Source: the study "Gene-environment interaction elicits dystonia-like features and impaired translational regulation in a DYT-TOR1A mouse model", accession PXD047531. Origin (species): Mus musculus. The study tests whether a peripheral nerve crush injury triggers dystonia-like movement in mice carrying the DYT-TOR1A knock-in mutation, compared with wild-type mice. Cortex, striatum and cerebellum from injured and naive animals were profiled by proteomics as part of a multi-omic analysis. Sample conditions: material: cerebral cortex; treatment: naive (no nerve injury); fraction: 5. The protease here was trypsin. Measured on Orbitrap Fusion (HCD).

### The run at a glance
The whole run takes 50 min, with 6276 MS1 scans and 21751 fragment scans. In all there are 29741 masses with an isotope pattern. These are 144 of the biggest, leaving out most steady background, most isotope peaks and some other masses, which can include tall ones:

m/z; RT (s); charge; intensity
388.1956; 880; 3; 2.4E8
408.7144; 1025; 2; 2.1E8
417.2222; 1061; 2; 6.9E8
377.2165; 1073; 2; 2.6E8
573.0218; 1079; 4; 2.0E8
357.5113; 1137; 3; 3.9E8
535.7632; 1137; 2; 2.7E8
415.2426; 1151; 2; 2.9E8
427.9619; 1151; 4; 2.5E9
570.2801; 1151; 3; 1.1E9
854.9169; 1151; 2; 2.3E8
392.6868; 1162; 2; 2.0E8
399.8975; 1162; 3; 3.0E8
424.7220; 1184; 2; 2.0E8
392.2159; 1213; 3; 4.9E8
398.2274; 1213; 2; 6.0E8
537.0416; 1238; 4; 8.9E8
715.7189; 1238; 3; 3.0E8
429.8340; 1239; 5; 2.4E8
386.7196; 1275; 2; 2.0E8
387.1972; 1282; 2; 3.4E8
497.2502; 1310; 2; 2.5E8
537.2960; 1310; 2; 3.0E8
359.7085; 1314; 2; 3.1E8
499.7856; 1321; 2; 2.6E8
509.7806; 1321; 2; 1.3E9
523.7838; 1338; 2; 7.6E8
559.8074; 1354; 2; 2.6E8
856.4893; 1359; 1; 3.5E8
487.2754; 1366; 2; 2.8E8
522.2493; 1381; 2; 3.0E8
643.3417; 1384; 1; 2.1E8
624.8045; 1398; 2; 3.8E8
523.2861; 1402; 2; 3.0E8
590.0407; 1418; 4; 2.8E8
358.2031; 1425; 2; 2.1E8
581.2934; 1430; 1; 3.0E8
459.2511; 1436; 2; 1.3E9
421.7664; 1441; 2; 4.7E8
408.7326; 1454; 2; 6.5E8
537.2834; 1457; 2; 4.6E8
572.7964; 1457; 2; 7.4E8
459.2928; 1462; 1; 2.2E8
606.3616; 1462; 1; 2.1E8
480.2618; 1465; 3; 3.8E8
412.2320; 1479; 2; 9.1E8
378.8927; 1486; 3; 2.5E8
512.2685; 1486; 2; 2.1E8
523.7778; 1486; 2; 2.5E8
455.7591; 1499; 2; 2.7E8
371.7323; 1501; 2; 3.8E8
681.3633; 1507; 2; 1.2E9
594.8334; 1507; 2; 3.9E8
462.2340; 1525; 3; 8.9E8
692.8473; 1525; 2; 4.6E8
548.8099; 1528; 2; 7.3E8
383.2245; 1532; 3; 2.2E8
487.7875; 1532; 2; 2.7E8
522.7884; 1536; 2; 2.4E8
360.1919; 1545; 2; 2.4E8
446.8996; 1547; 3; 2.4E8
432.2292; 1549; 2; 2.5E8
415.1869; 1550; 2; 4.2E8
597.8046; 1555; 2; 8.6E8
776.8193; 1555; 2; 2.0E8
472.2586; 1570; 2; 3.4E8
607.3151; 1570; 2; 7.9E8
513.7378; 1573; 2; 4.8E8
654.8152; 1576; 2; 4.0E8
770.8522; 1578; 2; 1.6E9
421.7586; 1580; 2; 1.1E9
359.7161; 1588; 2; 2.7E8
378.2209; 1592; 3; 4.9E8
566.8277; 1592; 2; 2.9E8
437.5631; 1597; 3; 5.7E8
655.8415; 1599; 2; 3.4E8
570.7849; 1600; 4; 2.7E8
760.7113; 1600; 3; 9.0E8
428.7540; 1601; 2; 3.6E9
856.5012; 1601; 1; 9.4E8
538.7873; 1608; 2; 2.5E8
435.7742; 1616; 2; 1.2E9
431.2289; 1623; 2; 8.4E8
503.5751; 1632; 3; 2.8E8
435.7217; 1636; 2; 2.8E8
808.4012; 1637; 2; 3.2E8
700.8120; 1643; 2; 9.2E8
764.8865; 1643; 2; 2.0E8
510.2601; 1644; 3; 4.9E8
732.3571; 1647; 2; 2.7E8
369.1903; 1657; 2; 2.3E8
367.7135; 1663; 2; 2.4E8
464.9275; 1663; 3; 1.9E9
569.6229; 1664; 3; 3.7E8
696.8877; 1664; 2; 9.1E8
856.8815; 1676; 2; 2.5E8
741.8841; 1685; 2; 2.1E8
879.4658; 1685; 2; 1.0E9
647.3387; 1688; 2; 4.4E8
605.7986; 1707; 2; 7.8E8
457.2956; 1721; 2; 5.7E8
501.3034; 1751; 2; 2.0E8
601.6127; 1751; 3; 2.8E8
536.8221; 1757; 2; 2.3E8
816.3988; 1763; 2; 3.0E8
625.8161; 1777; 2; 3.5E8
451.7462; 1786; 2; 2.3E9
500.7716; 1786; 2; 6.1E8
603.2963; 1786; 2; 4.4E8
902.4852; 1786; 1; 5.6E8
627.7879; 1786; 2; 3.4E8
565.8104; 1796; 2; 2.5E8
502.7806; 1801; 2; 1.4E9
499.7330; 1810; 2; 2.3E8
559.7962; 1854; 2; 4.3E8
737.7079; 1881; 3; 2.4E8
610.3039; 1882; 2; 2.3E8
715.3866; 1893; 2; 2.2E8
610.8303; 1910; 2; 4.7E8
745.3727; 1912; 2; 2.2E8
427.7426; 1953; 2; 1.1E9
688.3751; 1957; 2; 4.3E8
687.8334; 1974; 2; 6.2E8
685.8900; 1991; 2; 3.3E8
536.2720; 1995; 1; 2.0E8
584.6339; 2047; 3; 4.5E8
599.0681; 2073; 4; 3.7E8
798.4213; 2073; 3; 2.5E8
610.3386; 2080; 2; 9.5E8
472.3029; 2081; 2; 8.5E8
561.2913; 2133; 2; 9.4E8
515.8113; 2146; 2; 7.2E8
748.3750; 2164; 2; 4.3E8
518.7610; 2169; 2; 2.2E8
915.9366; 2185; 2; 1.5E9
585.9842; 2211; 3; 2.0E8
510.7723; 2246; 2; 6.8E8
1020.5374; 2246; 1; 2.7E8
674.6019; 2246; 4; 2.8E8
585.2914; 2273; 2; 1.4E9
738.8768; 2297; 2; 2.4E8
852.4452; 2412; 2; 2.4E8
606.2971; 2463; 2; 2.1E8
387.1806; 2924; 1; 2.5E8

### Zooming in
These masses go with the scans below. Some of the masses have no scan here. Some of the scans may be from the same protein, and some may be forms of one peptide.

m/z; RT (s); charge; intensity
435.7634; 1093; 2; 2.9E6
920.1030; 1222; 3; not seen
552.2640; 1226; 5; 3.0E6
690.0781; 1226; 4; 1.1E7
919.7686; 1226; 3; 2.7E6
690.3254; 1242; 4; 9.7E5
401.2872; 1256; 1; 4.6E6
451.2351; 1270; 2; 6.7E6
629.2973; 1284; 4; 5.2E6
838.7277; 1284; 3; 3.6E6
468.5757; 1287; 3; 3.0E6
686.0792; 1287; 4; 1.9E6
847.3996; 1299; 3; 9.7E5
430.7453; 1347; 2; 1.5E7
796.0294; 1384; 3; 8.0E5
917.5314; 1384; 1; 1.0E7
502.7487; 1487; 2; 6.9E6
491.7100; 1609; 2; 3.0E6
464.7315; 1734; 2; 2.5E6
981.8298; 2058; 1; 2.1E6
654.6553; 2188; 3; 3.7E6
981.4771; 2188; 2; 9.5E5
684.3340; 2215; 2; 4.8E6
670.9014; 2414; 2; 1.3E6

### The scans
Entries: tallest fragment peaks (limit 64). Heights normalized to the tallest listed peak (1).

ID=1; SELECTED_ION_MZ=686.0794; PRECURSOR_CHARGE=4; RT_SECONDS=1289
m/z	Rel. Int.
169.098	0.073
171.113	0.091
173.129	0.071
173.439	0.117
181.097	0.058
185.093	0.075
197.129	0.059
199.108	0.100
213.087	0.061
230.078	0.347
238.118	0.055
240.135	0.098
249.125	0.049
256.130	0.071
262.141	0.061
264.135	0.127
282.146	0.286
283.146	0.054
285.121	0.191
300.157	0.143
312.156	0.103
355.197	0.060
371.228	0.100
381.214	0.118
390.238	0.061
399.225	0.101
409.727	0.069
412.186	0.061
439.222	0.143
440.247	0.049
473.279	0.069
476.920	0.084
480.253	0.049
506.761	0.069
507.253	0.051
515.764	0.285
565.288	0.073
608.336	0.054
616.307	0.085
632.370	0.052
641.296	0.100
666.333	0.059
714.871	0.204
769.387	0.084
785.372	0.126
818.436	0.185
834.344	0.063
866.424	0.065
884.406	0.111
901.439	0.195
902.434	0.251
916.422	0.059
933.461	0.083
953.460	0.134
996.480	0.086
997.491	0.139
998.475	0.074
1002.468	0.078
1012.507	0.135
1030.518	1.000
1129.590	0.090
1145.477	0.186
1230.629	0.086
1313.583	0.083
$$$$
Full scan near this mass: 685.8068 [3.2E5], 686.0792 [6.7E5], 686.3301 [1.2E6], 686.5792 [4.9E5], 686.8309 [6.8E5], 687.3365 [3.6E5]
Suggested sequence: GGDMSEEKPVDPAPTTVPDGENKKDK (confidence 99%)
Fragment ions:
| m/z | ion |
|---|---|
| 169.098 | PA internal |
| 171.113 | PT-CO internal |
| 181.097 | PT-H2O internal |
| 185.093 | DP-CO internal |
| 197.129 | PV internal |
| 199.108 | PT internal |
| 213.087 | DP internal |
| 230.078 | b3 |
| 262.141 | y2 |
| 282.146 | PTT-H2O internal |
| 300.157 | PTT internal |
| 312.156 | PVD internal |
| 355.197 | EKP internal |
| 381.214 | y6++ |
| 390.238 | y3 |
| 399.225 | PTTV internal |
| 409.727 | y7++ |
| 476.920 | y13+++ |
| 506.761 | y9-H2O++ |
| 507.253 | y9-NH3++ |
| 515.764 | y9++ |
| 565.288 | y10++ |
| 632.370 | y5 |
| 666.333 | y12++ |
| 714.871 | y13++ |
| 818.436 | y7 |
| 834.344 | b8 |
| 916.422 | y8-NH3 |
| 933.461 | y8 |
| 1012.507 | y9-H2O |
| 1030.518 | y9 |
| 1129.590 | y10 |
| 1145.477 | b11 |
| 1230.629 | y11 |
| 1313.583 | b13 |

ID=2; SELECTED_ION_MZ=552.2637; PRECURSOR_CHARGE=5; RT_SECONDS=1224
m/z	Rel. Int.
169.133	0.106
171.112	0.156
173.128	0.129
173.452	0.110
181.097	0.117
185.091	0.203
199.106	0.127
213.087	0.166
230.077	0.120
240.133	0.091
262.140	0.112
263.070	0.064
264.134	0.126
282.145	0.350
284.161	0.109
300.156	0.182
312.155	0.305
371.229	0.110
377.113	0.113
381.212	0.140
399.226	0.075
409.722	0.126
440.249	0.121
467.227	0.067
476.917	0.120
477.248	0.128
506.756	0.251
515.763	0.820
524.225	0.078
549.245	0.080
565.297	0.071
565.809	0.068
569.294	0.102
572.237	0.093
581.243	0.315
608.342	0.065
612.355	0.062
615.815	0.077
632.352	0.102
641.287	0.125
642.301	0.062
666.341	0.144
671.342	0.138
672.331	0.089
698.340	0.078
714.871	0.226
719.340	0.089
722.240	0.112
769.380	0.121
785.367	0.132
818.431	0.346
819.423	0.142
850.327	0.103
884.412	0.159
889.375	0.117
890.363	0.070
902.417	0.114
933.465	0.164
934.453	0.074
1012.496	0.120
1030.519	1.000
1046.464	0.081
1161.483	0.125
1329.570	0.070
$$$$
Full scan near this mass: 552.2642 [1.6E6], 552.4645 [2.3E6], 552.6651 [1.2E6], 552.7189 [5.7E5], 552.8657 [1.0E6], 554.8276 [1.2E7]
Against scan 1, this peptide measures about 15.99 Da heavier. The peaks in common include scan 1's y7++, y8, y9, y9++, y10++, y12++, y13++ and y13+++. Moved by the same mass: that scan's b8 to 850.327, b11 to 1161.483, b13 to 1329.570.
Suggested sequence: GGDM[Oxidation]SEEKPVDPAPTTVPDGENKKDK (confidence 99%)
Fragment ions:
| m/z | ion |
|---|---|
| 171.112 | PT-CO internal |
| 181.097 | PT-H2O internal |
| 185.091 | DP-CO internal |
| 199.106 | PT internal |
| 213.087 | DP internal |
| 230.077 | b3 |
| 262.140 | y2 |
| 263.070 | DM[Oxidation] internal |
| 282.145 | PTT-H2O internal |
| 300.156 | PTT internal |
| 312.155 | PVD internal |
| 377.113 | b4 |
| 381.212 | y6++ |
| 399.226 | PTTV internal |
| 409.722 | y7++ |
| 440.249 | KPVD internal |
| 476.917 | y13+++ |
| 477.248 | y13+++ M+1 |
| 506.756 | y9-H2O++ |
| 515.763 | y9++ |
| 565.297 | y10++ |
| 572.237 | b11-H2O++ |
| 581.243 | b11++ |
| 615.815 | y11++ |
| 641.287 | PDGENK internal |
| 666.341 | y12++ |
| 714.871 | y13++ |
| 722.240 | b7 |
| 818.431 | y7 |
| 850.327 | b8 |
| 933.465 | y8 |
| 1012.496 | y9-H2O |
| 1030.519 | y9 |
| 1161.483 | b11 |
| 1329.570 | b13 |

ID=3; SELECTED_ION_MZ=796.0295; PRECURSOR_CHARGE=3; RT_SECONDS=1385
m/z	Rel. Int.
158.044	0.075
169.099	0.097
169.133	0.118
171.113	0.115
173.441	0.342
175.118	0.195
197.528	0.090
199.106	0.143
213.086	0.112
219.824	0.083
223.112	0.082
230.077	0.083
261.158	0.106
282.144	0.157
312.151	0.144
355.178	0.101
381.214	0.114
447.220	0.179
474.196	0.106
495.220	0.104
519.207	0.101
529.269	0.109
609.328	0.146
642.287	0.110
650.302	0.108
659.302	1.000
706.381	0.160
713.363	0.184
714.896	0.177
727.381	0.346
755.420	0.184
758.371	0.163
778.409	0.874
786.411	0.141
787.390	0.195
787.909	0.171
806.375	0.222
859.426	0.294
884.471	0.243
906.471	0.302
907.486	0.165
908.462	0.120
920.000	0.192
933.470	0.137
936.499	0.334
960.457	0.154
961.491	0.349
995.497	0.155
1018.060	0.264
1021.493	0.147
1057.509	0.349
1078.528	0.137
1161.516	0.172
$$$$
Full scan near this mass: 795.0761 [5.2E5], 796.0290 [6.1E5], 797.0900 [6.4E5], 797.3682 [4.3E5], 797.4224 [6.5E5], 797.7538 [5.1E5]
Against scan 2, the neutral mass is about 371.22 Da lighter. Recurring here: scan 2's b3. Moved by the same mass, divided by the ion's charge: that scan's y7 to 447.220 (y4 here), y9 to 659.302 (y6 here), y13++ to 529.269 (y10++ here).
Suggested sequence: GGDM[Oxidation]SEEKPVDPAPTTVPDGENK (confidence 90%)
Fragment ions:
| m/z | ion |
|---|---|
| 230.077 | b3 |
| 261.158 | y2 |
| 447.220 | y4 |
| 474.196 | b9++ |
| 529.269 | y10++ |
| 659.302 | y6 |
| 758.371 | y7 |
| 859.426 | y8 |
| 960.457 | y9 |
| 1057.509 | y10 |

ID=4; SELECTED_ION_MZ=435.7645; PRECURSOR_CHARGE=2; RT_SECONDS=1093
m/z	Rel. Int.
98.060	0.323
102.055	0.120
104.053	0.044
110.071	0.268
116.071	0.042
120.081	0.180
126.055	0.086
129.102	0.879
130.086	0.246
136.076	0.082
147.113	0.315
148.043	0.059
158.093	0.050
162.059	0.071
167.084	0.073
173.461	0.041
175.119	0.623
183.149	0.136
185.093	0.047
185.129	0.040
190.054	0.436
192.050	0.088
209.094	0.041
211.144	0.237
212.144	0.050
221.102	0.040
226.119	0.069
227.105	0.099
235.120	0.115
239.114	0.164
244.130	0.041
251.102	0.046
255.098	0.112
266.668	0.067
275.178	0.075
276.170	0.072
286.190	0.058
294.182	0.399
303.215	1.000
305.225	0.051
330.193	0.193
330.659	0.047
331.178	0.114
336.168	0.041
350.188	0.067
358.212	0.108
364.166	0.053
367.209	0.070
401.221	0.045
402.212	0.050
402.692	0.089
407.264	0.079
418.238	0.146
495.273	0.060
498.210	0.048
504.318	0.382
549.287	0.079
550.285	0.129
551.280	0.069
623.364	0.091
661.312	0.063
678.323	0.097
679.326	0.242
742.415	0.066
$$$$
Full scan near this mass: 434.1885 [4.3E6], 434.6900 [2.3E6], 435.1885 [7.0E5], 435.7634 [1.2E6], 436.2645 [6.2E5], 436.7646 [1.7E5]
Suggested sequence: KTHPLFK (confidence 99%)
Fragment ions:
| m/z | ion |
|---|---|
| 110.071 | immonium H |
| 120.081 | immonium F |
| 129.102 | y1-H2O |
| 130.086 | y1-NH3 |
| 147.113 | y1 |
| 276.170 | y2-H2O |
| 294.182 | y2 |
| 336.168 | THP internal |
| 358.212 | PLF internal |
| 367.209 | b3 |
| 407.264 | y3 |
| 495.273 | HPLF internal |
| 504.318 | y4 |

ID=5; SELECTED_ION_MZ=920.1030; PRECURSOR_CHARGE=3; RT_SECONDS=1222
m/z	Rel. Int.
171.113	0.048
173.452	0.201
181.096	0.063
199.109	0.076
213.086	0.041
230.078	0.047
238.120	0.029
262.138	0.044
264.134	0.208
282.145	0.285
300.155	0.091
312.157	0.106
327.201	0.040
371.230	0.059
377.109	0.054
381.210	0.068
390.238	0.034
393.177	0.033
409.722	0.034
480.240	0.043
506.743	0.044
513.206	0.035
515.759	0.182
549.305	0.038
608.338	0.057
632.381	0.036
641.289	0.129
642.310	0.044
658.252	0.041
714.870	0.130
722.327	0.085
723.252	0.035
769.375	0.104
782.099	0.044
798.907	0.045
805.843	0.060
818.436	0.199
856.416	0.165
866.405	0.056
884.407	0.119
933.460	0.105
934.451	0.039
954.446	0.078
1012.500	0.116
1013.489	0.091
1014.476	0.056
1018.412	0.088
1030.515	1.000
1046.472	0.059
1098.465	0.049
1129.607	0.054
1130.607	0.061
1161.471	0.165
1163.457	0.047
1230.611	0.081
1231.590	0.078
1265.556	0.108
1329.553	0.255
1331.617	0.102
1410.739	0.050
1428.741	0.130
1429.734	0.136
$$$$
Suggested sequence: GGDM[Oxidation]SEEKPVDPAPTTVPDGENKKDK via the M+1 peak (confidence 98%)
Fragment ions:
| m/z | ion |
|---|---|
| 171.113 | PT-CO internal |
| 181.096 | PT-H2O internal |
| 199.109 | PT internal |
| 213.086 | DP internal |
| 230.078 | b3 |
| 262.138 | y2 |
| 282.145 | PTT-H2O internal |
| 300.155 | PTT internal |
| 312.157 | PVD internal |
| 377.109 | b4 |
| 381.210 | y6++ |
| 390.238 | y3 |
| 409.722 | y7++ |
| 515.759 | y9++ |
| 632.381 | y5 |
| 641.289 | PDGENK internal |
| 714.870 | y13++ |
| 798.907 | y15++ |
| 805.843 | b16-H2O++ |
| 818.436 | y7 |
| 856.416 | y16++ |
| 933.460 | y8 |
| 1012.500 | y9-H2O |
| 1013.489 | y9-NH3 |
| 1030.515 | y9 |
| 1129.607 | y10 |
| 1130.607 | y10 M+1 |
| 1161.471 | b11 |
| 1230.611 | y11 |
| 1265.556 | b13-CH4SO |
| 1329.553 | b13 |
| 1410.739 | y13-H2O |
| 1428.741 | y13 |
| 1429.734 | y13 M+1 |

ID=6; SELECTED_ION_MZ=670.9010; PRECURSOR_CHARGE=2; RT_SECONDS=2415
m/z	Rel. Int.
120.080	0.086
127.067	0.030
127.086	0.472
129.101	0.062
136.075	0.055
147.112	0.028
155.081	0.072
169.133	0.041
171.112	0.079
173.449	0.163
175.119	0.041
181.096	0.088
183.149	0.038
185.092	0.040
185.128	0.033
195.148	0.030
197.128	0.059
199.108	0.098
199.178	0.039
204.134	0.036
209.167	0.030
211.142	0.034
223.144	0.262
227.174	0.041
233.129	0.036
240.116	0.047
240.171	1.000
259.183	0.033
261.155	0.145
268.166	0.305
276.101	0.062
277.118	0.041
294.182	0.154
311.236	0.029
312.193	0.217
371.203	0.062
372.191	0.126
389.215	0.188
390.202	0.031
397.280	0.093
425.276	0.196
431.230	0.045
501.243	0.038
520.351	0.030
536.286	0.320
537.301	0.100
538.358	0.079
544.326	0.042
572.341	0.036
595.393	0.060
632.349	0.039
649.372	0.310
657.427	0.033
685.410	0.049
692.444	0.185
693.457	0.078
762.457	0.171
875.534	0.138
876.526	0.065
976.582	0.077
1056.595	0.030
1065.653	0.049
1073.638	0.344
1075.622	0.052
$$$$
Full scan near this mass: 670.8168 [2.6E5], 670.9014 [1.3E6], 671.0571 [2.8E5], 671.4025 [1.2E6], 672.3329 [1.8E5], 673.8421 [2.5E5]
Suggested sequence: [Delta:H(2)C(2)]-QLPTLILFQGGK (confidence 90%)
Fragment ions:
| m/z | ion |
|---|---|
| 120.080 | immonium F |
| 127.086 | a1 |
| 129.101 | y1-H2O |
| 147.112 | y1 |
| 155.081 | b1 |
| 171.112 | PT-CO internal |
| 181.096 | PT-H2O internal |
| 199.108 | PT internal |
| 204.134 | y2 |
| 227.174 | LI internal |
| 240.171 | a2 |
| 261.155 | y3 |
| 268.166 | b2 |
| 294.182 | LPT-H2O internal |
| 312.193 | LPT internal |
| 371.203 | y4-H2O |
| 372.191 | y4-NH3 |
| 389.215 | y4 |
| 425.276 | LPTL internal |
| 536.286 | y5 |
| 538.358 | PTLIL internal |
| 632.349 | y6-NH3 |
| 649.372 | y6 |
| 692.444 | b6 |
| 762.457 | y7 |
| 875.534 | y8 |
| 976.582 | y9 |
| 1056.595 | y10-NH3 |
| 1073.638 | y10 |

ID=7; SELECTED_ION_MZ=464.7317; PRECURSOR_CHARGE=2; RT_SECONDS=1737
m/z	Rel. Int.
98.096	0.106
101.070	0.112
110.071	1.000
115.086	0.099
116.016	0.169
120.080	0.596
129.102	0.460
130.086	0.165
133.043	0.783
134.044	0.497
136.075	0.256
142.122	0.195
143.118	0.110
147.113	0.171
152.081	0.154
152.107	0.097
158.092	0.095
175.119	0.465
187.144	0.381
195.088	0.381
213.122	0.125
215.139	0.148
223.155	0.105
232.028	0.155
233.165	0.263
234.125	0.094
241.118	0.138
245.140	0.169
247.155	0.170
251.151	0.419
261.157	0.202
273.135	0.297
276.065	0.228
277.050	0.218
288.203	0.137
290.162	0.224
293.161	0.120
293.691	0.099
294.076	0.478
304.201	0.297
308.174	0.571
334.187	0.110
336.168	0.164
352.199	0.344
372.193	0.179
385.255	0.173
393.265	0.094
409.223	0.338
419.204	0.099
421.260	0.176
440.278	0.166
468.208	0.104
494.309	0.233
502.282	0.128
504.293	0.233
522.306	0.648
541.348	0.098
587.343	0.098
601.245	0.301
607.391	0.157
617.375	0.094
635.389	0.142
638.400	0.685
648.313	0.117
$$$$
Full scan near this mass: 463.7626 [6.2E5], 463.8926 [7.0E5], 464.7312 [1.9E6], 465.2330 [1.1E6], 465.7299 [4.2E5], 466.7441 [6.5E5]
Suggested sequence: LTLHGLC[Carbamidomethyl]D (confidence 98%)
Fragment ions:
| m/z | ion |
|---|---|
| 110.071 | immonium H |
| 133.043 | immonium C(cam) |
| 134.044 | y1 |
| 187.144 | a2 |
| 215.139 | b2 |
| 276.065 | y2-H2O |
| 294.076 | y2 |
| 308.174 | LHG internal |
| 334.187 | TLH-H2O internal |
| 352.199 | TLH internal |
| 409.223 | TLHG internal |
| 421.260 | LHGL internal |
| 494.309 | a5 |
| 504.293 | b5-H2O |
| 522.306 | b5 |
| 601.245 | y5 |
| 607.391 | a6 |
| 617.375 | b6-H2O |
| 635.389 | b6 |

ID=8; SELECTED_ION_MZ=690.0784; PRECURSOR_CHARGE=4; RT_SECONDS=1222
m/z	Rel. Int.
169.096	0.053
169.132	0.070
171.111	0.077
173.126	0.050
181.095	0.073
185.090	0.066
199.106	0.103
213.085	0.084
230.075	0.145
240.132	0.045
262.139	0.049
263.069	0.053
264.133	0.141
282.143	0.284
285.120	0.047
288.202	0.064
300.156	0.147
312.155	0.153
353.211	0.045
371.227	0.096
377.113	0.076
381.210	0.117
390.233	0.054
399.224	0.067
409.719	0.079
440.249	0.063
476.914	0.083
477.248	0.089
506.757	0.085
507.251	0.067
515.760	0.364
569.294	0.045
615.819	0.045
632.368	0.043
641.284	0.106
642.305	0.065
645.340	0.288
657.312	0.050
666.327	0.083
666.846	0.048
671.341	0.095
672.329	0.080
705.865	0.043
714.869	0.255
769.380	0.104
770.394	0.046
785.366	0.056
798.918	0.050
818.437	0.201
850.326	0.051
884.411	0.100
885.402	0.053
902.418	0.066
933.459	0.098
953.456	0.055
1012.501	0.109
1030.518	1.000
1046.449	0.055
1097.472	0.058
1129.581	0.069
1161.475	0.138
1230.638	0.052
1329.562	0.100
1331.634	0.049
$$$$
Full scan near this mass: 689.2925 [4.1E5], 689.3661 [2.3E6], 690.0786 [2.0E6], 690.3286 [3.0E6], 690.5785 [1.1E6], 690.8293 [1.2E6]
Same neutral mass as scan 2, in a different charge state and at about the same time. Shared peaks include scan 2's y7, y7++, y8, y9, y9++, y11++, y13++ and y13+++.
Suggested sequence: GGDM[Oxidation]SEEKPVDPAPTTVPDGENKKDK (confidence 99%)
Fragment ions:
| m/z | ion |
|---|---|
| 169.096 | PA internal |
| 171.111 | PT-CO internal |
| 185.090 | DP-CO internal |
| 199.106 | PT internal |
| 213.085 | DP internal |
| 230.075 | b3 |
| 262.139 | y2 |
| 263.069 | DM[Oxidation] internal |
| 282.143 | PTT-H2O internal |
| 300.156 | PTT internal |
| 312.155 | PVD internal |
| 377.113 | b4 |
| 381.210 | y6++ |
| 390.233 | y3 |
| 399.224 | PTTV internal |
| 409.719 | y7++ |
| 440.249 | KPVD internal |
| 476.914 | y13+++ |
| 477.248 | y13+++ M+1 |
| 506.757 | y9-H2O++ |
| 507.251 | y9-NH3++ |
| 515.760 | y9++ |
| 615.819 | y11++ |
| 632.368 | y5 |
| 641.284 | PDGENK internal |
| 705.865 | y13-H2O++ |
| 714.869 | y13++ |
| 798.918 | y15++ |
| 818.437 | y7 |
| 850.326 | b8 |
| 933.459 | y8 |
| 1012.501 | y9-H2O |
| 1030.518 | y9 |
| 1046.449 | b10 |
| 1097.472 | b11-CH4SO |
| 1129.581 | y10 |
| 1161.475 | b11 |
| 1230.638 | y11 |
| 1329.562 | b13 |

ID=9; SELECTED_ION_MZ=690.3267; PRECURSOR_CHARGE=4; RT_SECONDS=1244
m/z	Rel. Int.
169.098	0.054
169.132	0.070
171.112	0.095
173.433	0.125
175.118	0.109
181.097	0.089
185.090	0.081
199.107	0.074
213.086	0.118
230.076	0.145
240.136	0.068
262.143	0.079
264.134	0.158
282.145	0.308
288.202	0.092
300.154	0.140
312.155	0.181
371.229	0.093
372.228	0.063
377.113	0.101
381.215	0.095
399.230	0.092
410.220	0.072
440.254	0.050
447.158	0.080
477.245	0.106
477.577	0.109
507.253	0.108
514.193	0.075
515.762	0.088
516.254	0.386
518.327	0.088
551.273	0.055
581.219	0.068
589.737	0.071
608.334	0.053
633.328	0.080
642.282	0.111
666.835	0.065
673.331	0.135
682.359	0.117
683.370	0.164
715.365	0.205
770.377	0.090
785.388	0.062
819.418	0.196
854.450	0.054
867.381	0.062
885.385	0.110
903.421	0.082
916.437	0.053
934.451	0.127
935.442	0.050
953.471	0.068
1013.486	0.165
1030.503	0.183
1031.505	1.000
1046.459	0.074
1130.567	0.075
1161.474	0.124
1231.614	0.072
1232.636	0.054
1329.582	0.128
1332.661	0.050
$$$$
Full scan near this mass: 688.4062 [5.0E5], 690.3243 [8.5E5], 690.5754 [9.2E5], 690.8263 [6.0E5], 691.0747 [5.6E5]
Relative to scan 8, this peptide measures about 0.99 Da heavier. The peaks in common include that scan's b3, b4, b10, b11, b13 and y2. Shifted by that mass, divided by the ion's charge: that scan's y7 to 819.418, y7++ to 410.220, y8 to 934.451, y9 to 1031.505, y9++ to 516.254.
Suggested sequence: GGDM[Oxidation]SEEKPVDPAPTTVPDGEN[Deamidated]KKDK (confidence 95%)
Fragment ions:
| m/z | ion |
|---|---|
| 169.098 | PA internal |
| 171.112 | PT-CO internal |
| 181.097 | PT-H2O internal |
| 185.090 | DP-CO internal |
| 199.107 | PT internal |
| 213.086 | DP internal |
| 230.076 | b3 |
| 262.143 | y2 |
| 282.145 | PTT-H2O internal |
| 300.154 | PTT internal |
| 312.155 | y8+++ |
| 372.228 | y3-H2O |
| 377.113 | b4 |
| 410.220 | y7++ |
| 440.254 | KPVD internal |
| 477.245 | y13+++ |
| 477.577 | y13+++ M+1 |
| 507.253 | y9-H2O++ |
| 516.254 | y9++ |
| 518.327 | y4 |
| 666.835 | y12++ |
| 715.365 | y13++ |
| 819.418 | y7 |
| 916.437 | y8-H2O |
| 934.451 | y8 |
| 1013.486 | y9-H2O |
| 1031.505 | y9 |
| 1046.459 | b10 |
| 1130.567 | y10 |
| 1161.474 | b11 |
| 1231.614 | y11 |
| 1329.582 | b13 |
| 1332.661 | y12 |

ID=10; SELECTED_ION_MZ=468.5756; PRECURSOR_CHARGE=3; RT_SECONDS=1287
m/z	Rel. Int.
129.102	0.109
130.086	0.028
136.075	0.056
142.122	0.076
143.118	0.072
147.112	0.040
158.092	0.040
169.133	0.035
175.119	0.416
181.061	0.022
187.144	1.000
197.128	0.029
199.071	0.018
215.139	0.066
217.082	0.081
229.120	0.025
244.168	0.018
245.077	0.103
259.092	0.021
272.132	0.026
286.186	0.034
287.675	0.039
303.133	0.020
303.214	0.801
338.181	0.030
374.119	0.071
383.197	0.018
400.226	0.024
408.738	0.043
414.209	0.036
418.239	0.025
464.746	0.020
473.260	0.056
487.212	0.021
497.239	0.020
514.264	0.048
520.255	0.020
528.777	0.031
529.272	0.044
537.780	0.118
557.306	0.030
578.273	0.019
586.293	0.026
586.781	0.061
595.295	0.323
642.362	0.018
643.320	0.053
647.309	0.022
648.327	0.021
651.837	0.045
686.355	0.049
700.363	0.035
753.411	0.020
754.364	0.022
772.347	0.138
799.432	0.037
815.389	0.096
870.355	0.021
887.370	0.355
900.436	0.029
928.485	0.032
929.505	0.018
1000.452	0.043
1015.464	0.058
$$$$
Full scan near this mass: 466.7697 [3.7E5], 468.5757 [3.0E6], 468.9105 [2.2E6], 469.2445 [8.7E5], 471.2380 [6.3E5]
Suggested sequence: TIDEELERDKR (confidence 99%)
Fragment ions:
| m/z | ion |
|---|---|
| 158.092 | y1-NH3 |
| 175.119 | y1 |
| 187.144 | a2 |
| 197.128 | b2-H2O |
| 215.139 | b2 |
| 217.082 | DE-CO internal |
| 229.120 | ID internal |
| 245.077 | DE internal |
| 259.092 | EE internal |
| 286.186 | y2-NH3 |
| 287.675 | y4++ |
| 303.214 | y2 |
| 374.119 | DEE internal |
| 408.738 | y6++ |
| 418.239 | y3 |
| 464.746 | y7-NH3++ |
| 473.260 | y7++ |
| 514.264 | LERD internal |
| 528.777 | y8-H2O++ |
| 529.272 | y8-NH3++ |
| 537.780 | y8++ |
| 586.293 | y9-H2O++ |
| 586.781 | y9-NH3++ |
| 595.295 | y9++ |
| 643.320 | y10-NH3++ |
| 651.837 | y10++ |
| 686.355 | y5-NH3 |
| 928.485 | y7-NH3 |

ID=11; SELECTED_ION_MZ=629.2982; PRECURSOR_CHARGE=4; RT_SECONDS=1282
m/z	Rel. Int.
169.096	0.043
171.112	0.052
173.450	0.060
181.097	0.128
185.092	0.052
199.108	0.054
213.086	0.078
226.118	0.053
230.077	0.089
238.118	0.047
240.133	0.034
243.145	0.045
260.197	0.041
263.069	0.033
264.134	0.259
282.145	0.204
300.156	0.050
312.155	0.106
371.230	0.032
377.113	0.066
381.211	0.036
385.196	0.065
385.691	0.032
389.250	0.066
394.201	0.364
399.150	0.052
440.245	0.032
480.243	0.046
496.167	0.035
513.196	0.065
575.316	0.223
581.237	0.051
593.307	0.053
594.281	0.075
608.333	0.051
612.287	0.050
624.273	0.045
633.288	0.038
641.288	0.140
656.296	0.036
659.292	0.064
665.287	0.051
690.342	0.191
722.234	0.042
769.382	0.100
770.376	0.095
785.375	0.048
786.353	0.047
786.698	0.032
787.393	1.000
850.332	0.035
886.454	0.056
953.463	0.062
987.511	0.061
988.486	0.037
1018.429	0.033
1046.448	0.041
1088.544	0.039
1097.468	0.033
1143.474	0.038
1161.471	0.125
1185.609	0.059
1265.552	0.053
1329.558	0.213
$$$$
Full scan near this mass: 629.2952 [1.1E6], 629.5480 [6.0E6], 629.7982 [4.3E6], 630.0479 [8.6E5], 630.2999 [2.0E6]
Relative to scan 3, this peptide measures about 128.10 Da heavier. Recurring here: that scan's b3. Shifted by that mass: that scan's y2 to 389.250 (y3 here), y4 to 575.316 (y5 here), y6 to 787.393 (y7 here), y7 to 886.454 (y8 here), y8 to 987.511 (y9 here).
Suggested sequence: GGDM[Oxidation]SEEKPVDPAPTTVPDGENKK (confidence 99%)
Fragment ions:
| m/z | ion |
|---|---|
| 169.096 | PA internal |
| 171.112 | PT-CO internal |
| 181.097 | PT-H2O internal |
| 185.092 | DP-CO internal |
| 199.108 | PT internal |
| 213.086 | DP internal |
| 230.077 | b3 |
| 243.145 | NK internal |
| 263.069 | DM[Oxidation] internal |
| 282.145 | PTT-H2O internal |
| 300.156 | PTT internal |
| 312.155 | PVD internal |
| 377.113 | b4 |
| 385.196 | y7-H2O++ |
| 385.691 | y7-NH3++ |
| 389.250 | y3 |
| 394.201 | y7++ |
| 399.150 | PDGE internal |
| 480.243 | PVDPA internal |
| 513.196 | PDGEN internal |
| 575.316 | y5 |
| 581.237 | b11++ |
| 593.307 | y11++ |
| 641.288 | PDGENK internal |
| 665.287 | b13++ |
| 690.342 | y6 |
| 722.234 | b7 |
| 769.382 | y7-H2O |
| 770.376 | y7-NH3 |
| 787.393 | y7 |
| 850.332 | b8 |
| 886.454 | y8 |
| 987.511 | y9 |
| 1046.448 | b10 |
| 1088.544 | y10 |
| 1097.468 | b11-CH4SO |
| 1143.474 | b11-H2O |
| 1161.471 | b11 |
| 1185.609 | y11 |
| 1329.558 | b13 |

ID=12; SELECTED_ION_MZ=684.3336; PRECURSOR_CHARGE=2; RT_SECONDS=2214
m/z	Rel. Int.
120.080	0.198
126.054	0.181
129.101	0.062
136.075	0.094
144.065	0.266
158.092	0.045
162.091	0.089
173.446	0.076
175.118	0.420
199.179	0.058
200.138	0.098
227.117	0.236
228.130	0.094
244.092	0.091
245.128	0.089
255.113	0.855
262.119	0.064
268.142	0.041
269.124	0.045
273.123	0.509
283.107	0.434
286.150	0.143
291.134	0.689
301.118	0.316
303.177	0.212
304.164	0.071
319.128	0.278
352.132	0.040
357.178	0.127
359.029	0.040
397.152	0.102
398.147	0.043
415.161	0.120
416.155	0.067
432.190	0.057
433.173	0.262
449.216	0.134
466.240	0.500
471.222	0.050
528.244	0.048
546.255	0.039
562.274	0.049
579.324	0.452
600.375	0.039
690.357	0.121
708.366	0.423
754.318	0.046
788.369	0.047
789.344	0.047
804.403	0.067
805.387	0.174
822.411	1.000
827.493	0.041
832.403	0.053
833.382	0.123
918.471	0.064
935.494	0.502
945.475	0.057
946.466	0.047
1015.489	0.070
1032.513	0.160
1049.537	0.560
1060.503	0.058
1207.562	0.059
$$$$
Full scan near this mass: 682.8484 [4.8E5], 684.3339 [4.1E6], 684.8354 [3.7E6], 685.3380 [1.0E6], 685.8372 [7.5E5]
Suggested sequence: [Acetyl]-EFNLNELYQR (confidence 85%); alternatively anything else (confidence 15%)
Fragment ions:
| m/z | ion |
|---|---|
| 120.080 | immonium F |
| 136.075 | immonium Y |
| 144.065 | a1 |
| 158.092 | y1-NH3 |
| 175.118 | y1 |
| 244.092 | NE internal |
| 262.119 | FN internal |
| 286.150 | y2-NH3 |
| 291.134 | a2 |
| 301.118 | b2-H2O |
| 303.177 | y2 |
| 319.128 | b2 |
| 357.178 | LNE internal |
| 415.161 | b3-H2O |
| 433.173 | b3 |
| 449.216 | y3-NH3 |
| 466.240 | y3 |
| 471.222 | NLNE internal |
| 528.244 | b4-H2O |
| 546.255 | b4 |
| 579.324 | y4 |
| 690.357 | y5-H2O |
| 708.366 | y5 |
| 789.344 | b6 |
| 804.403 | y6-H2O |
| 805.387 | y6-NH3 |
| 822.411 | y6 |
| 918.471 | y7-NH3 |
| 935.494 | y7 |
| 1032.513 | y8-NH3 |
| 1049.537 | y8 |

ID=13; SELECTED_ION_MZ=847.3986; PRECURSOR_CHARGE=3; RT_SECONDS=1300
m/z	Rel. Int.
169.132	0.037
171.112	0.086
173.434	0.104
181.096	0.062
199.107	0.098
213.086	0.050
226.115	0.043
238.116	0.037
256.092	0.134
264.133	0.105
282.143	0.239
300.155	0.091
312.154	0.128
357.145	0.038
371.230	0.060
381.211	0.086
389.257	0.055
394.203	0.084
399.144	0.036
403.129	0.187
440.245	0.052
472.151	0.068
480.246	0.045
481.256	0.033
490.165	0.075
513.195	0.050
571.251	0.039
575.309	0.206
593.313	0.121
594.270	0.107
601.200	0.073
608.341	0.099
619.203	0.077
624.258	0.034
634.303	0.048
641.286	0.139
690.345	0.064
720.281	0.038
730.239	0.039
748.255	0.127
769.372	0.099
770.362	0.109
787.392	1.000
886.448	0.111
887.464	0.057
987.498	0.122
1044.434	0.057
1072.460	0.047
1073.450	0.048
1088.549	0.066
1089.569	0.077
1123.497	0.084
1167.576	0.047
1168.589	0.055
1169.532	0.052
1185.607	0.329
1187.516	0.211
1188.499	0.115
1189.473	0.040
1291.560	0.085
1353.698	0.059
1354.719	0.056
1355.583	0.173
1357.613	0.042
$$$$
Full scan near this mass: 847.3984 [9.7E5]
Relative to scan 11, this peptide measures about 26.01 Da heavier. Recurring here: that scan's y6, y7, y7++, y8, y9, y10, y11 and y11++. Shifted by that mass: that scan's b4 to 403.129, b7 to 748.255, b10 to 1072.460, b13 to 1355.583.
Suggested sequence: [Acetyl]-GGDMSEEKPVDPAPTTVPDGENKK (confidence 99%)
Fragment ions:
| m/z | ion |
|---|---|
| 171.112 | PT-CO internal |
| 181.096 | PT-H2O internal |
| 199.107 | PT internal |
| 213.086 | DP internal |
| 282.143 | PTT-H2O internal |
| 300.155 | PTT internal |
| 312.154 | PVD internal |
| 389.257 | y3 |
| 394.203 | y7++ |
| 403.129 | b4 |
| 472.151 | b5-H2O |
| 480.246 | PVDPA internal |
| 490.165 | b5 |
| 513.195 | PDGEN internal |
| 575.309 | y5 |
| 593.313 | y11++ |
| 601.200 | b6-H2O |
| 619.203 | b6 |
| 641.286 | PDGENK internal |
| 690.345 | y6 |
| 730.239 | b7-H2O |
| 748.255 | b7 |
| 769.372 | y7-H2O |
| 770.362 | y7-NH3 |
| 787.392 | y7 |
| 886.448 | y8 |
| 987.498 | y9 |
| 1072.460 | b10 |
| 1088.549 | y10 |
| 1168.589 | y11-NH3 |
| 1185.607 | y11 |
| 1353.698 | y13 |
| 1355.583 | b13 |

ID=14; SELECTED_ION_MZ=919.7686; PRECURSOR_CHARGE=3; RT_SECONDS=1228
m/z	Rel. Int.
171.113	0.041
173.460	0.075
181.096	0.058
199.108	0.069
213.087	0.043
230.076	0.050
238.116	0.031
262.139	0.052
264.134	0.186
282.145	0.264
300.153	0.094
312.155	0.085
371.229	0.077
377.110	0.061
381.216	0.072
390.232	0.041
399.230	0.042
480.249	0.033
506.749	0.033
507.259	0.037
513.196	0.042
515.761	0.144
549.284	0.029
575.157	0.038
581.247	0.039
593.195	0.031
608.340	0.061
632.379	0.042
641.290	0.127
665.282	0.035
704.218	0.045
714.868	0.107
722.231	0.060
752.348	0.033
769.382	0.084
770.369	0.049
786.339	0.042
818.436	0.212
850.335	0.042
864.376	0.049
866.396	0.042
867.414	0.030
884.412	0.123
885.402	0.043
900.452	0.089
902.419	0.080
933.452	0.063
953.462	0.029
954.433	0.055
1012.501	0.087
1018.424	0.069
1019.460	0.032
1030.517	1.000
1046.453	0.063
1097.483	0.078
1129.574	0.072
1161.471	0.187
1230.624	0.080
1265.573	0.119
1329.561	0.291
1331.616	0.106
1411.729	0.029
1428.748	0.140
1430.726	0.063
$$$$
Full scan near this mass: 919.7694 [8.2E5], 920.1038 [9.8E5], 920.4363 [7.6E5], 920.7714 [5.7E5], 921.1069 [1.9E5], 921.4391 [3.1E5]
The same neutral mass as scan 8, in a different charge state and at about the same time. The peaks in common include that scan's y6++, y7, y8, y9, y9++, y10, y11 and y13++.
Suggested sequence: GGDM[Oxidation]SEEKPVDPAPTTVPDGENKKDK (confidence 99%)
Fragment ions:
| m/z | ion |
|---|---|
| 171.113 | PT-CO internal |
| 181.096 | PT-H2O internal |
| 199.108 | PT internal |
| 213.087 | DP internal |
| 230.076 | b3 |
| 262.139 | y2 |
| 282.145 | PTT-H2O internal |
| 300.153 | PTT internal |
| 312.155 | PVD internal |
| 377.110 | b4 |
| 381.216 | y6++ |
| 390.232 | y3 |
| 506.749 | y9-H2O++ |
| 507.259 | y9-NH3++ |
| 513.196 | PDGEN internal |
| 515.761 | y9++ |
| 581.247 | b11++ |
| 593.195 | b6 |
| 632.379 | y5 |
| 641.290 | PDGENK internal |
| 665.282 | b13++ |
| 704.218 | b7-H2O |
| 714.868 | y13++ |
| 722.231 | b7 |
| 818.436 | y7 |
| 850.335 | b8 |
| 864.376 | b17++ |
| 933.452 | y8 |
| 1012.501 | y9-H2O |
| 1030.517 | y9 |
| 1046.453 | b10 |
| 1129.574 | y10 |
| 1161.471 | b11 |
| 1230.624 | y11 |
| 1329.561 | b13 |
| 1411.729 | y13-NH3 |
| 1428.748 | y13 |

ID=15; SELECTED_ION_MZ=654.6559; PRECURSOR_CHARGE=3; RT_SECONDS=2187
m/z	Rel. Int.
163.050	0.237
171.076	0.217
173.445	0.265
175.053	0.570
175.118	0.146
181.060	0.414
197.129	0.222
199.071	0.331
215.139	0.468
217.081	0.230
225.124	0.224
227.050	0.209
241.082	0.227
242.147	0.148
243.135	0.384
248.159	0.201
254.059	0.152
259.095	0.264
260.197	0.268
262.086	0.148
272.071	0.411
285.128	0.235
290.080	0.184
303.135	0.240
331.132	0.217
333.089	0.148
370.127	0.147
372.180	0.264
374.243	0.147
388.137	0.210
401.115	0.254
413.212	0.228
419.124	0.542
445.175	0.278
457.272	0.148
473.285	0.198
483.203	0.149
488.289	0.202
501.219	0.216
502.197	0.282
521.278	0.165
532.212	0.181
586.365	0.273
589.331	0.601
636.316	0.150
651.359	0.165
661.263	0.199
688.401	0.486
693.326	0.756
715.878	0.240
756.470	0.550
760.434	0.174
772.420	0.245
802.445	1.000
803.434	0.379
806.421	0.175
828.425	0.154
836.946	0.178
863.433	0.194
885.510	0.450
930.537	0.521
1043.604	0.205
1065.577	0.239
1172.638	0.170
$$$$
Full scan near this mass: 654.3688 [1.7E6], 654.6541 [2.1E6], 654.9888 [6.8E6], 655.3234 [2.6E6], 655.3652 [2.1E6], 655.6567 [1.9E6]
Suggested sequence: [Acetyl]-C[Carbamidomethyl]SELEEELKNVTNNLK (confidence 85%); alternatively anything else (confidence 15%)
Fragment ions:
| m/z | ion |
|---|---|
| 175.053 | a1 |
| 260.197 | y2 |
| 262.086 | a2 |
| 272.071 | b2-H2O |
| 290.080 | b2 |
| 370.127 | EEE-H2O internal |
| 372.180 | ELE internal |
| 374.243 | y3 |
| 388.137 | EEE internal |
| 401.115 | b3-H2O |
| 419.124 | b3 |
| 488.289 | y4 |
| 501.219 | ELEE internal |
| 532.212 | b4 |
| 589.331 | y5 |
| 651.359 | y11++ |
| 661.263 | b5 |
| 688.401 | y6 |
| 715.878 | y12++ |
| 772.420 | y13++ |
| 802.445 | y7 |
| 828.425 | y14-NH3++ |
| 836.946 | y14++ |
| 930.537 | y8 |

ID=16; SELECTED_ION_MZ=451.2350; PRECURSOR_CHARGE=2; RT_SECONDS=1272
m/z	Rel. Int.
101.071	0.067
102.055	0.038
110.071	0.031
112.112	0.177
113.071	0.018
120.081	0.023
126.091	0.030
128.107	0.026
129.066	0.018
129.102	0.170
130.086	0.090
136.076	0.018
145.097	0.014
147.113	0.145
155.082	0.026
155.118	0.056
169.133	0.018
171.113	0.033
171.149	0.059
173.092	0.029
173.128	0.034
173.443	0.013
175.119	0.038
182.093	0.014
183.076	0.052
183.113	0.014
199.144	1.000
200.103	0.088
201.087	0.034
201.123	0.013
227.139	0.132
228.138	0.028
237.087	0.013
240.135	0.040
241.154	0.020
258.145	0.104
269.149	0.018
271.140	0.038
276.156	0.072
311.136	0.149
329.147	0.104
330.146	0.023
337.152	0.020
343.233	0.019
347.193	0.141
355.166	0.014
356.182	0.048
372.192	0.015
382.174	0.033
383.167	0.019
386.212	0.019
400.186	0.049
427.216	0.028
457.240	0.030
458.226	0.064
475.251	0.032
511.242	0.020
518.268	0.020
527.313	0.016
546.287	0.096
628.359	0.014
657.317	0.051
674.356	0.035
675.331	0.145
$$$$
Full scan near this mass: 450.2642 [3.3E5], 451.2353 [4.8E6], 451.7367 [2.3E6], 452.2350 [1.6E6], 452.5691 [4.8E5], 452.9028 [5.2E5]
Suggested sequence: [Delta:H(2)C(2)]-SLEAQAEK (confidence 85%); alternatively anything else (confidence 15%)
Fragment ions:
| m/z | ion |
|---|---|
| 101.071 | immonium Q |
| 102.055 | immonium E |
| 129.102 | y1-H2O |
| 130.086 | y1-NH3 |
| 147.113 | y1 |
| 173.092 | EA-CO internal |
| 183.076 | EA-H2O internal |
| 199.144 | a2 |
| 200.103 | AQ internal |
| 201.087 | EA internal |
| 227.139 | b2 |
| 258.145 | y2-H2O |
| 271.140 | AQA internal |
| 276.156 | y2 |
| 311.136 | EAQ-H2O internal |
| 329.147 | EAQ internal |
| 347.193 | y3 |
| 356.182 | b3 |
| 400.186 | EAQA internal |
| 427.216 | b4 |
| 457.240 | y4-H2O |
| 458.226 | y4-NH3 |
| 475.251 | y4 |
| 546.287 | y5 |
| 657.317 | y6-H2O |
| 675.331 | y6 |

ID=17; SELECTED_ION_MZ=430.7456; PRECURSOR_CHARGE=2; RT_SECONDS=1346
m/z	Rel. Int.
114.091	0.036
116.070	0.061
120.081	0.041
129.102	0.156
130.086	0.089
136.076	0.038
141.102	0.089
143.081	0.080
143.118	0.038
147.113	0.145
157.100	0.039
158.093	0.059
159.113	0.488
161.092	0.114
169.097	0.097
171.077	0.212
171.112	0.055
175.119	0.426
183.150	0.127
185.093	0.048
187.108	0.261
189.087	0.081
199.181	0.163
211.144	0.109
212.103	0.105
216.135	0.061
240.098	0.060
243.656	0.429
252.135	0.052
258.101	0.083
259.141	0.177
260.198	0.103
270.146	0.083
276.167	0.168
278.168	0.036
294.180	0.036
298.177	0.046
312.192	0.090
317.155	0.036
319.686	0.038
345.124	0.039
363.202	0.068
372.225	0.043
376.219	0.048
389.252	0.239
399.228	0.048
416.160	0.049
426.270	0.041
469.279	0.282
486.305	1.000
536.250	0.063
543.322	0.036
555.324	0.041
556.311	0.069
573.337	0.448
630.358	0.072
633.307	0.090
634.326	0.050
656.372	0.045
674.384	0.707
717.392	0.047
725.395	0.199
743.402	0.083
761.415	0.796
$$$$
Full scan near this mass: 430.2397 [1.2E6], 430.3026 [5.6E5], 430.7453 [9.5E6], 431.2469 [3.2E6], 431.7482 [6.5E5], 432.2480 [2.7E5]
Suggested sequence: VSTSPLTR (confidence 99%)
Fragment ions:
| m/z | ion |
|---|---|
| 158.093 | y1-NH3 |
| 159.113 | a2 |
| 161.092 | ST-CO internal |
| 169.097 | b2-H2O |
| 171.077 | ST-H2O internal |
| 175.119 | y1 |
| 183.150 | PL-CO internal |
| 185.093 | SP internal |
| 187.108 | b2 |
| 189.087 | ST internal |
| 211.144 | PL internal |
| 243.656 | y4++ |
| 259.141 | y2-NH3 |
| 270.146 | b3-H2O |
| 276.167 | y2 |
| 278.168 | y5-H2O++ |
| 294.180 | PLT-H2O internal |
| 298.177 | SPL internal |
| 312.192 | PLT internal |
| 372.225 | y3-NH3 |
| 389.252 | y3 |
| 469.279 | y4-NH3 |
| 486.305 | y4 |
| 555.324 | y5-H2O |
| 556.311 | y5-NH3 |
| 573.337 | y5 |
| 656.372 | y6-H2O |
| 674.384 | y6 |
| 743.402 | y7-H2O |
| 761.415 | y7 |

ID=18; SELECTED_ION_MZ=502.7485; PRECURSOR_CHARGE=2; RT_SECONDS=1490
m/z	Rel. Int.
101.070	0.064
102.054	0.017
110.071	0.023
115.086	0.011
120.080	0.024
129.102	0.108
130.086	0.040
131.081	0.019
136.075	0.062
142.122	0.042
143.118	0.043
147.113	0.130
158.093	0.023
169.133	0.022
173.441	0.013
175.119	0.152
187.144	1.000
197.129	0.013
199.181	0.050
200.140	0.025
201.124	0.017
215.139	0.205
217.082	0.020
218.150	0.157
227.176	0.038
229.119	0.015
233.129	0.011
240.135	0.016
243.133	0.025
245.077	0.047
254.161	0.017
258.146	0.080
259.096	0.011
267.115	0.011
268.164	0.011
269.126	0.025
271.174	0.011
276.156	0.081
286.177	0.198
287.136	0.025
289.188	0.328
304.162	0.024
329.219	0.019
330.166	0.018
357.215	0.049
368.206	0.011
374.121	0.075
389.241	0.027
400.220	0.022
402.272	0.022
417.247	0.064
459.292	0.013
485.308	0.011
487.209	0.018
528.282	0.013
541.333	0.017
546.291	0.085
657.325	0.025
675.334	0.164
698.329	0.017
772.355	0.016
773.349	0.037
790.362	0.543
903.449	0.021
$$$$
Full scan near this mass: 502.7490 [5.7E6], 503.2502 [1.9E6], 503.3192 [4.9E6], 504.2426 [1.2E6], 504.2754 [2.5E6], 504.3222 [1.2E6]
Suggested sequence: TIDEELER (confidence 99%)
Fragment ions:
| m/z | ion |
|---|---|
| 102.054 | immonium E |
| 158.093 | y1-NH3 |
| 175.119 | y1 |
| 187.144 | a2 |
| 197.129 | b2-H2O |
| 201.124 | ID-CO internal |
| 215.139 | b2 |
| 217.082 | DE-CO internal |
| 229.119 | ID internal |
| 243.133 | EL internal |
| 245.077 | DE internal |
| 287.136 | y2-NH3 |
| 304.162 | y2 |
| 330.166 | b3 |
| 374.121 | DEE internal |
| 400.220 | y3-NH3 |
| 417.247 | y3 |
| 528.282 | y4-H2O |
| 546.291 | y4 |
| 657.325 | y5-H2O |
| 675.334 | y5 |
| 772.355 | y6-H2O |
| 790.362 | y6 |
| 903.449 | y7 |

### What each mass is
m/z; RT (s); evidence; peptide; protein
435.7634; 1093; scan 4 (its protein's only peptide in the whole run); KTHPLFK; Mt-Cyb (rests on one peptide)
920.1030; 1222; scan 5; GGDM[Oxidation]SEEKPVDPAPTTVPDGENKKDK via the M+1 peak; Tmx2
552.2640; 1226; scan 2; GGDM[Oxidation]SEEKPVDPAPTTVPDGENKKDK; Tmx2
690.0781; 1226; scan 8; GGDM[Oxidation]SEEKPVDPAPTTVPDGENKKDK; Tmx2
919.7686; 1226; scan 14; GGDM[Oxidation]SEEKPVDPAPTTVPDGENKKDK; Tmx2
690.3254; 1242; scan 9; GGDM[Oxidation]SEEKPVDPAPTTVPDGEN[Deamidated]KKDK; Tmx2
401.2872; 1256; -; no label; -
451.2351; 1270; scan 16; [Delta:H(2)C(2)]-SLEAQAEK; Tpm3 (or a close relative)
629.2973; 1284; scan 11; GGDM[Oxidation]SEEKPVDPAPTTVPDGENKK; Tmx2
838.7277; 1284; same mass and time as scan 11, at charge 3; GGDM[Oxidation]SEEKPVDPAPTTVPDGENKK; Tmx2
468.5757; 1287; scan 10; TIDEELERDKR; Tmx2
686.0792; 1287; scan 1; GGDMSEEKPVDPAPTTVPDGENKKDK; Tmx2
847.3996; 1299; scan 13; [Acetyl]-GGDMSEEKPVDPAPTTVPDGENKK; Tmx2
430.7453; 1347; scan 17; VSTSPLTR; Tmx2
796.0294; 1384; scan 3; GGDM[Oxidation]SEEKPVDPAPTTVPDGENK; Tmx2
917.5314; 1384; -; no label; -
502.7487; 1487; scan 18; TIDEELER; Tmx2
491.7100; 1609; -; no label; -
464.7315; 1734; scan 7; LTLHGLC[Carbamidomethyl]D; Tpm3
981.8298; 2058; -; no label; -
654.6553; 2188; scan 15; [Acetyl]-C[Carbamidomethyl]SELEEELKNVTNNLK; Tpm3
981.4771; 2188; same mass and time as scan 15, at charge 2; [Acetyl]-C[Carbamidomethyl]SELEEELKNVTNNLK; Tpm3
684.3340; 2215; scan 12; [Acetyl]-EFNLNELYQR; Tmx2
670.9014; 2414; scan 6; [Delta:H(2)C(2)]-QLPTLILFQGGK; Tmx2

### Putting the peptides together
- Scans 1, 2, 3, 5, 6, 8, 9, 10, 11, 12, 13, 14, 17 and 18: 8 peptides of Thioredoxin-related transmembrane protein 2 (Tmx2, Q9D710). These scans cover residues 145-155, 208-227, 254-263 and 270-295 of its 295 residues.
- Scans 7, 15 and 16: 3 peptides of Tropomyosin 3, gamma (Tpm3, D3Z6I8). These scans cover residues 154-177 and 240-247 of its 247 residues. 1 of the peptides could also come from a close relative.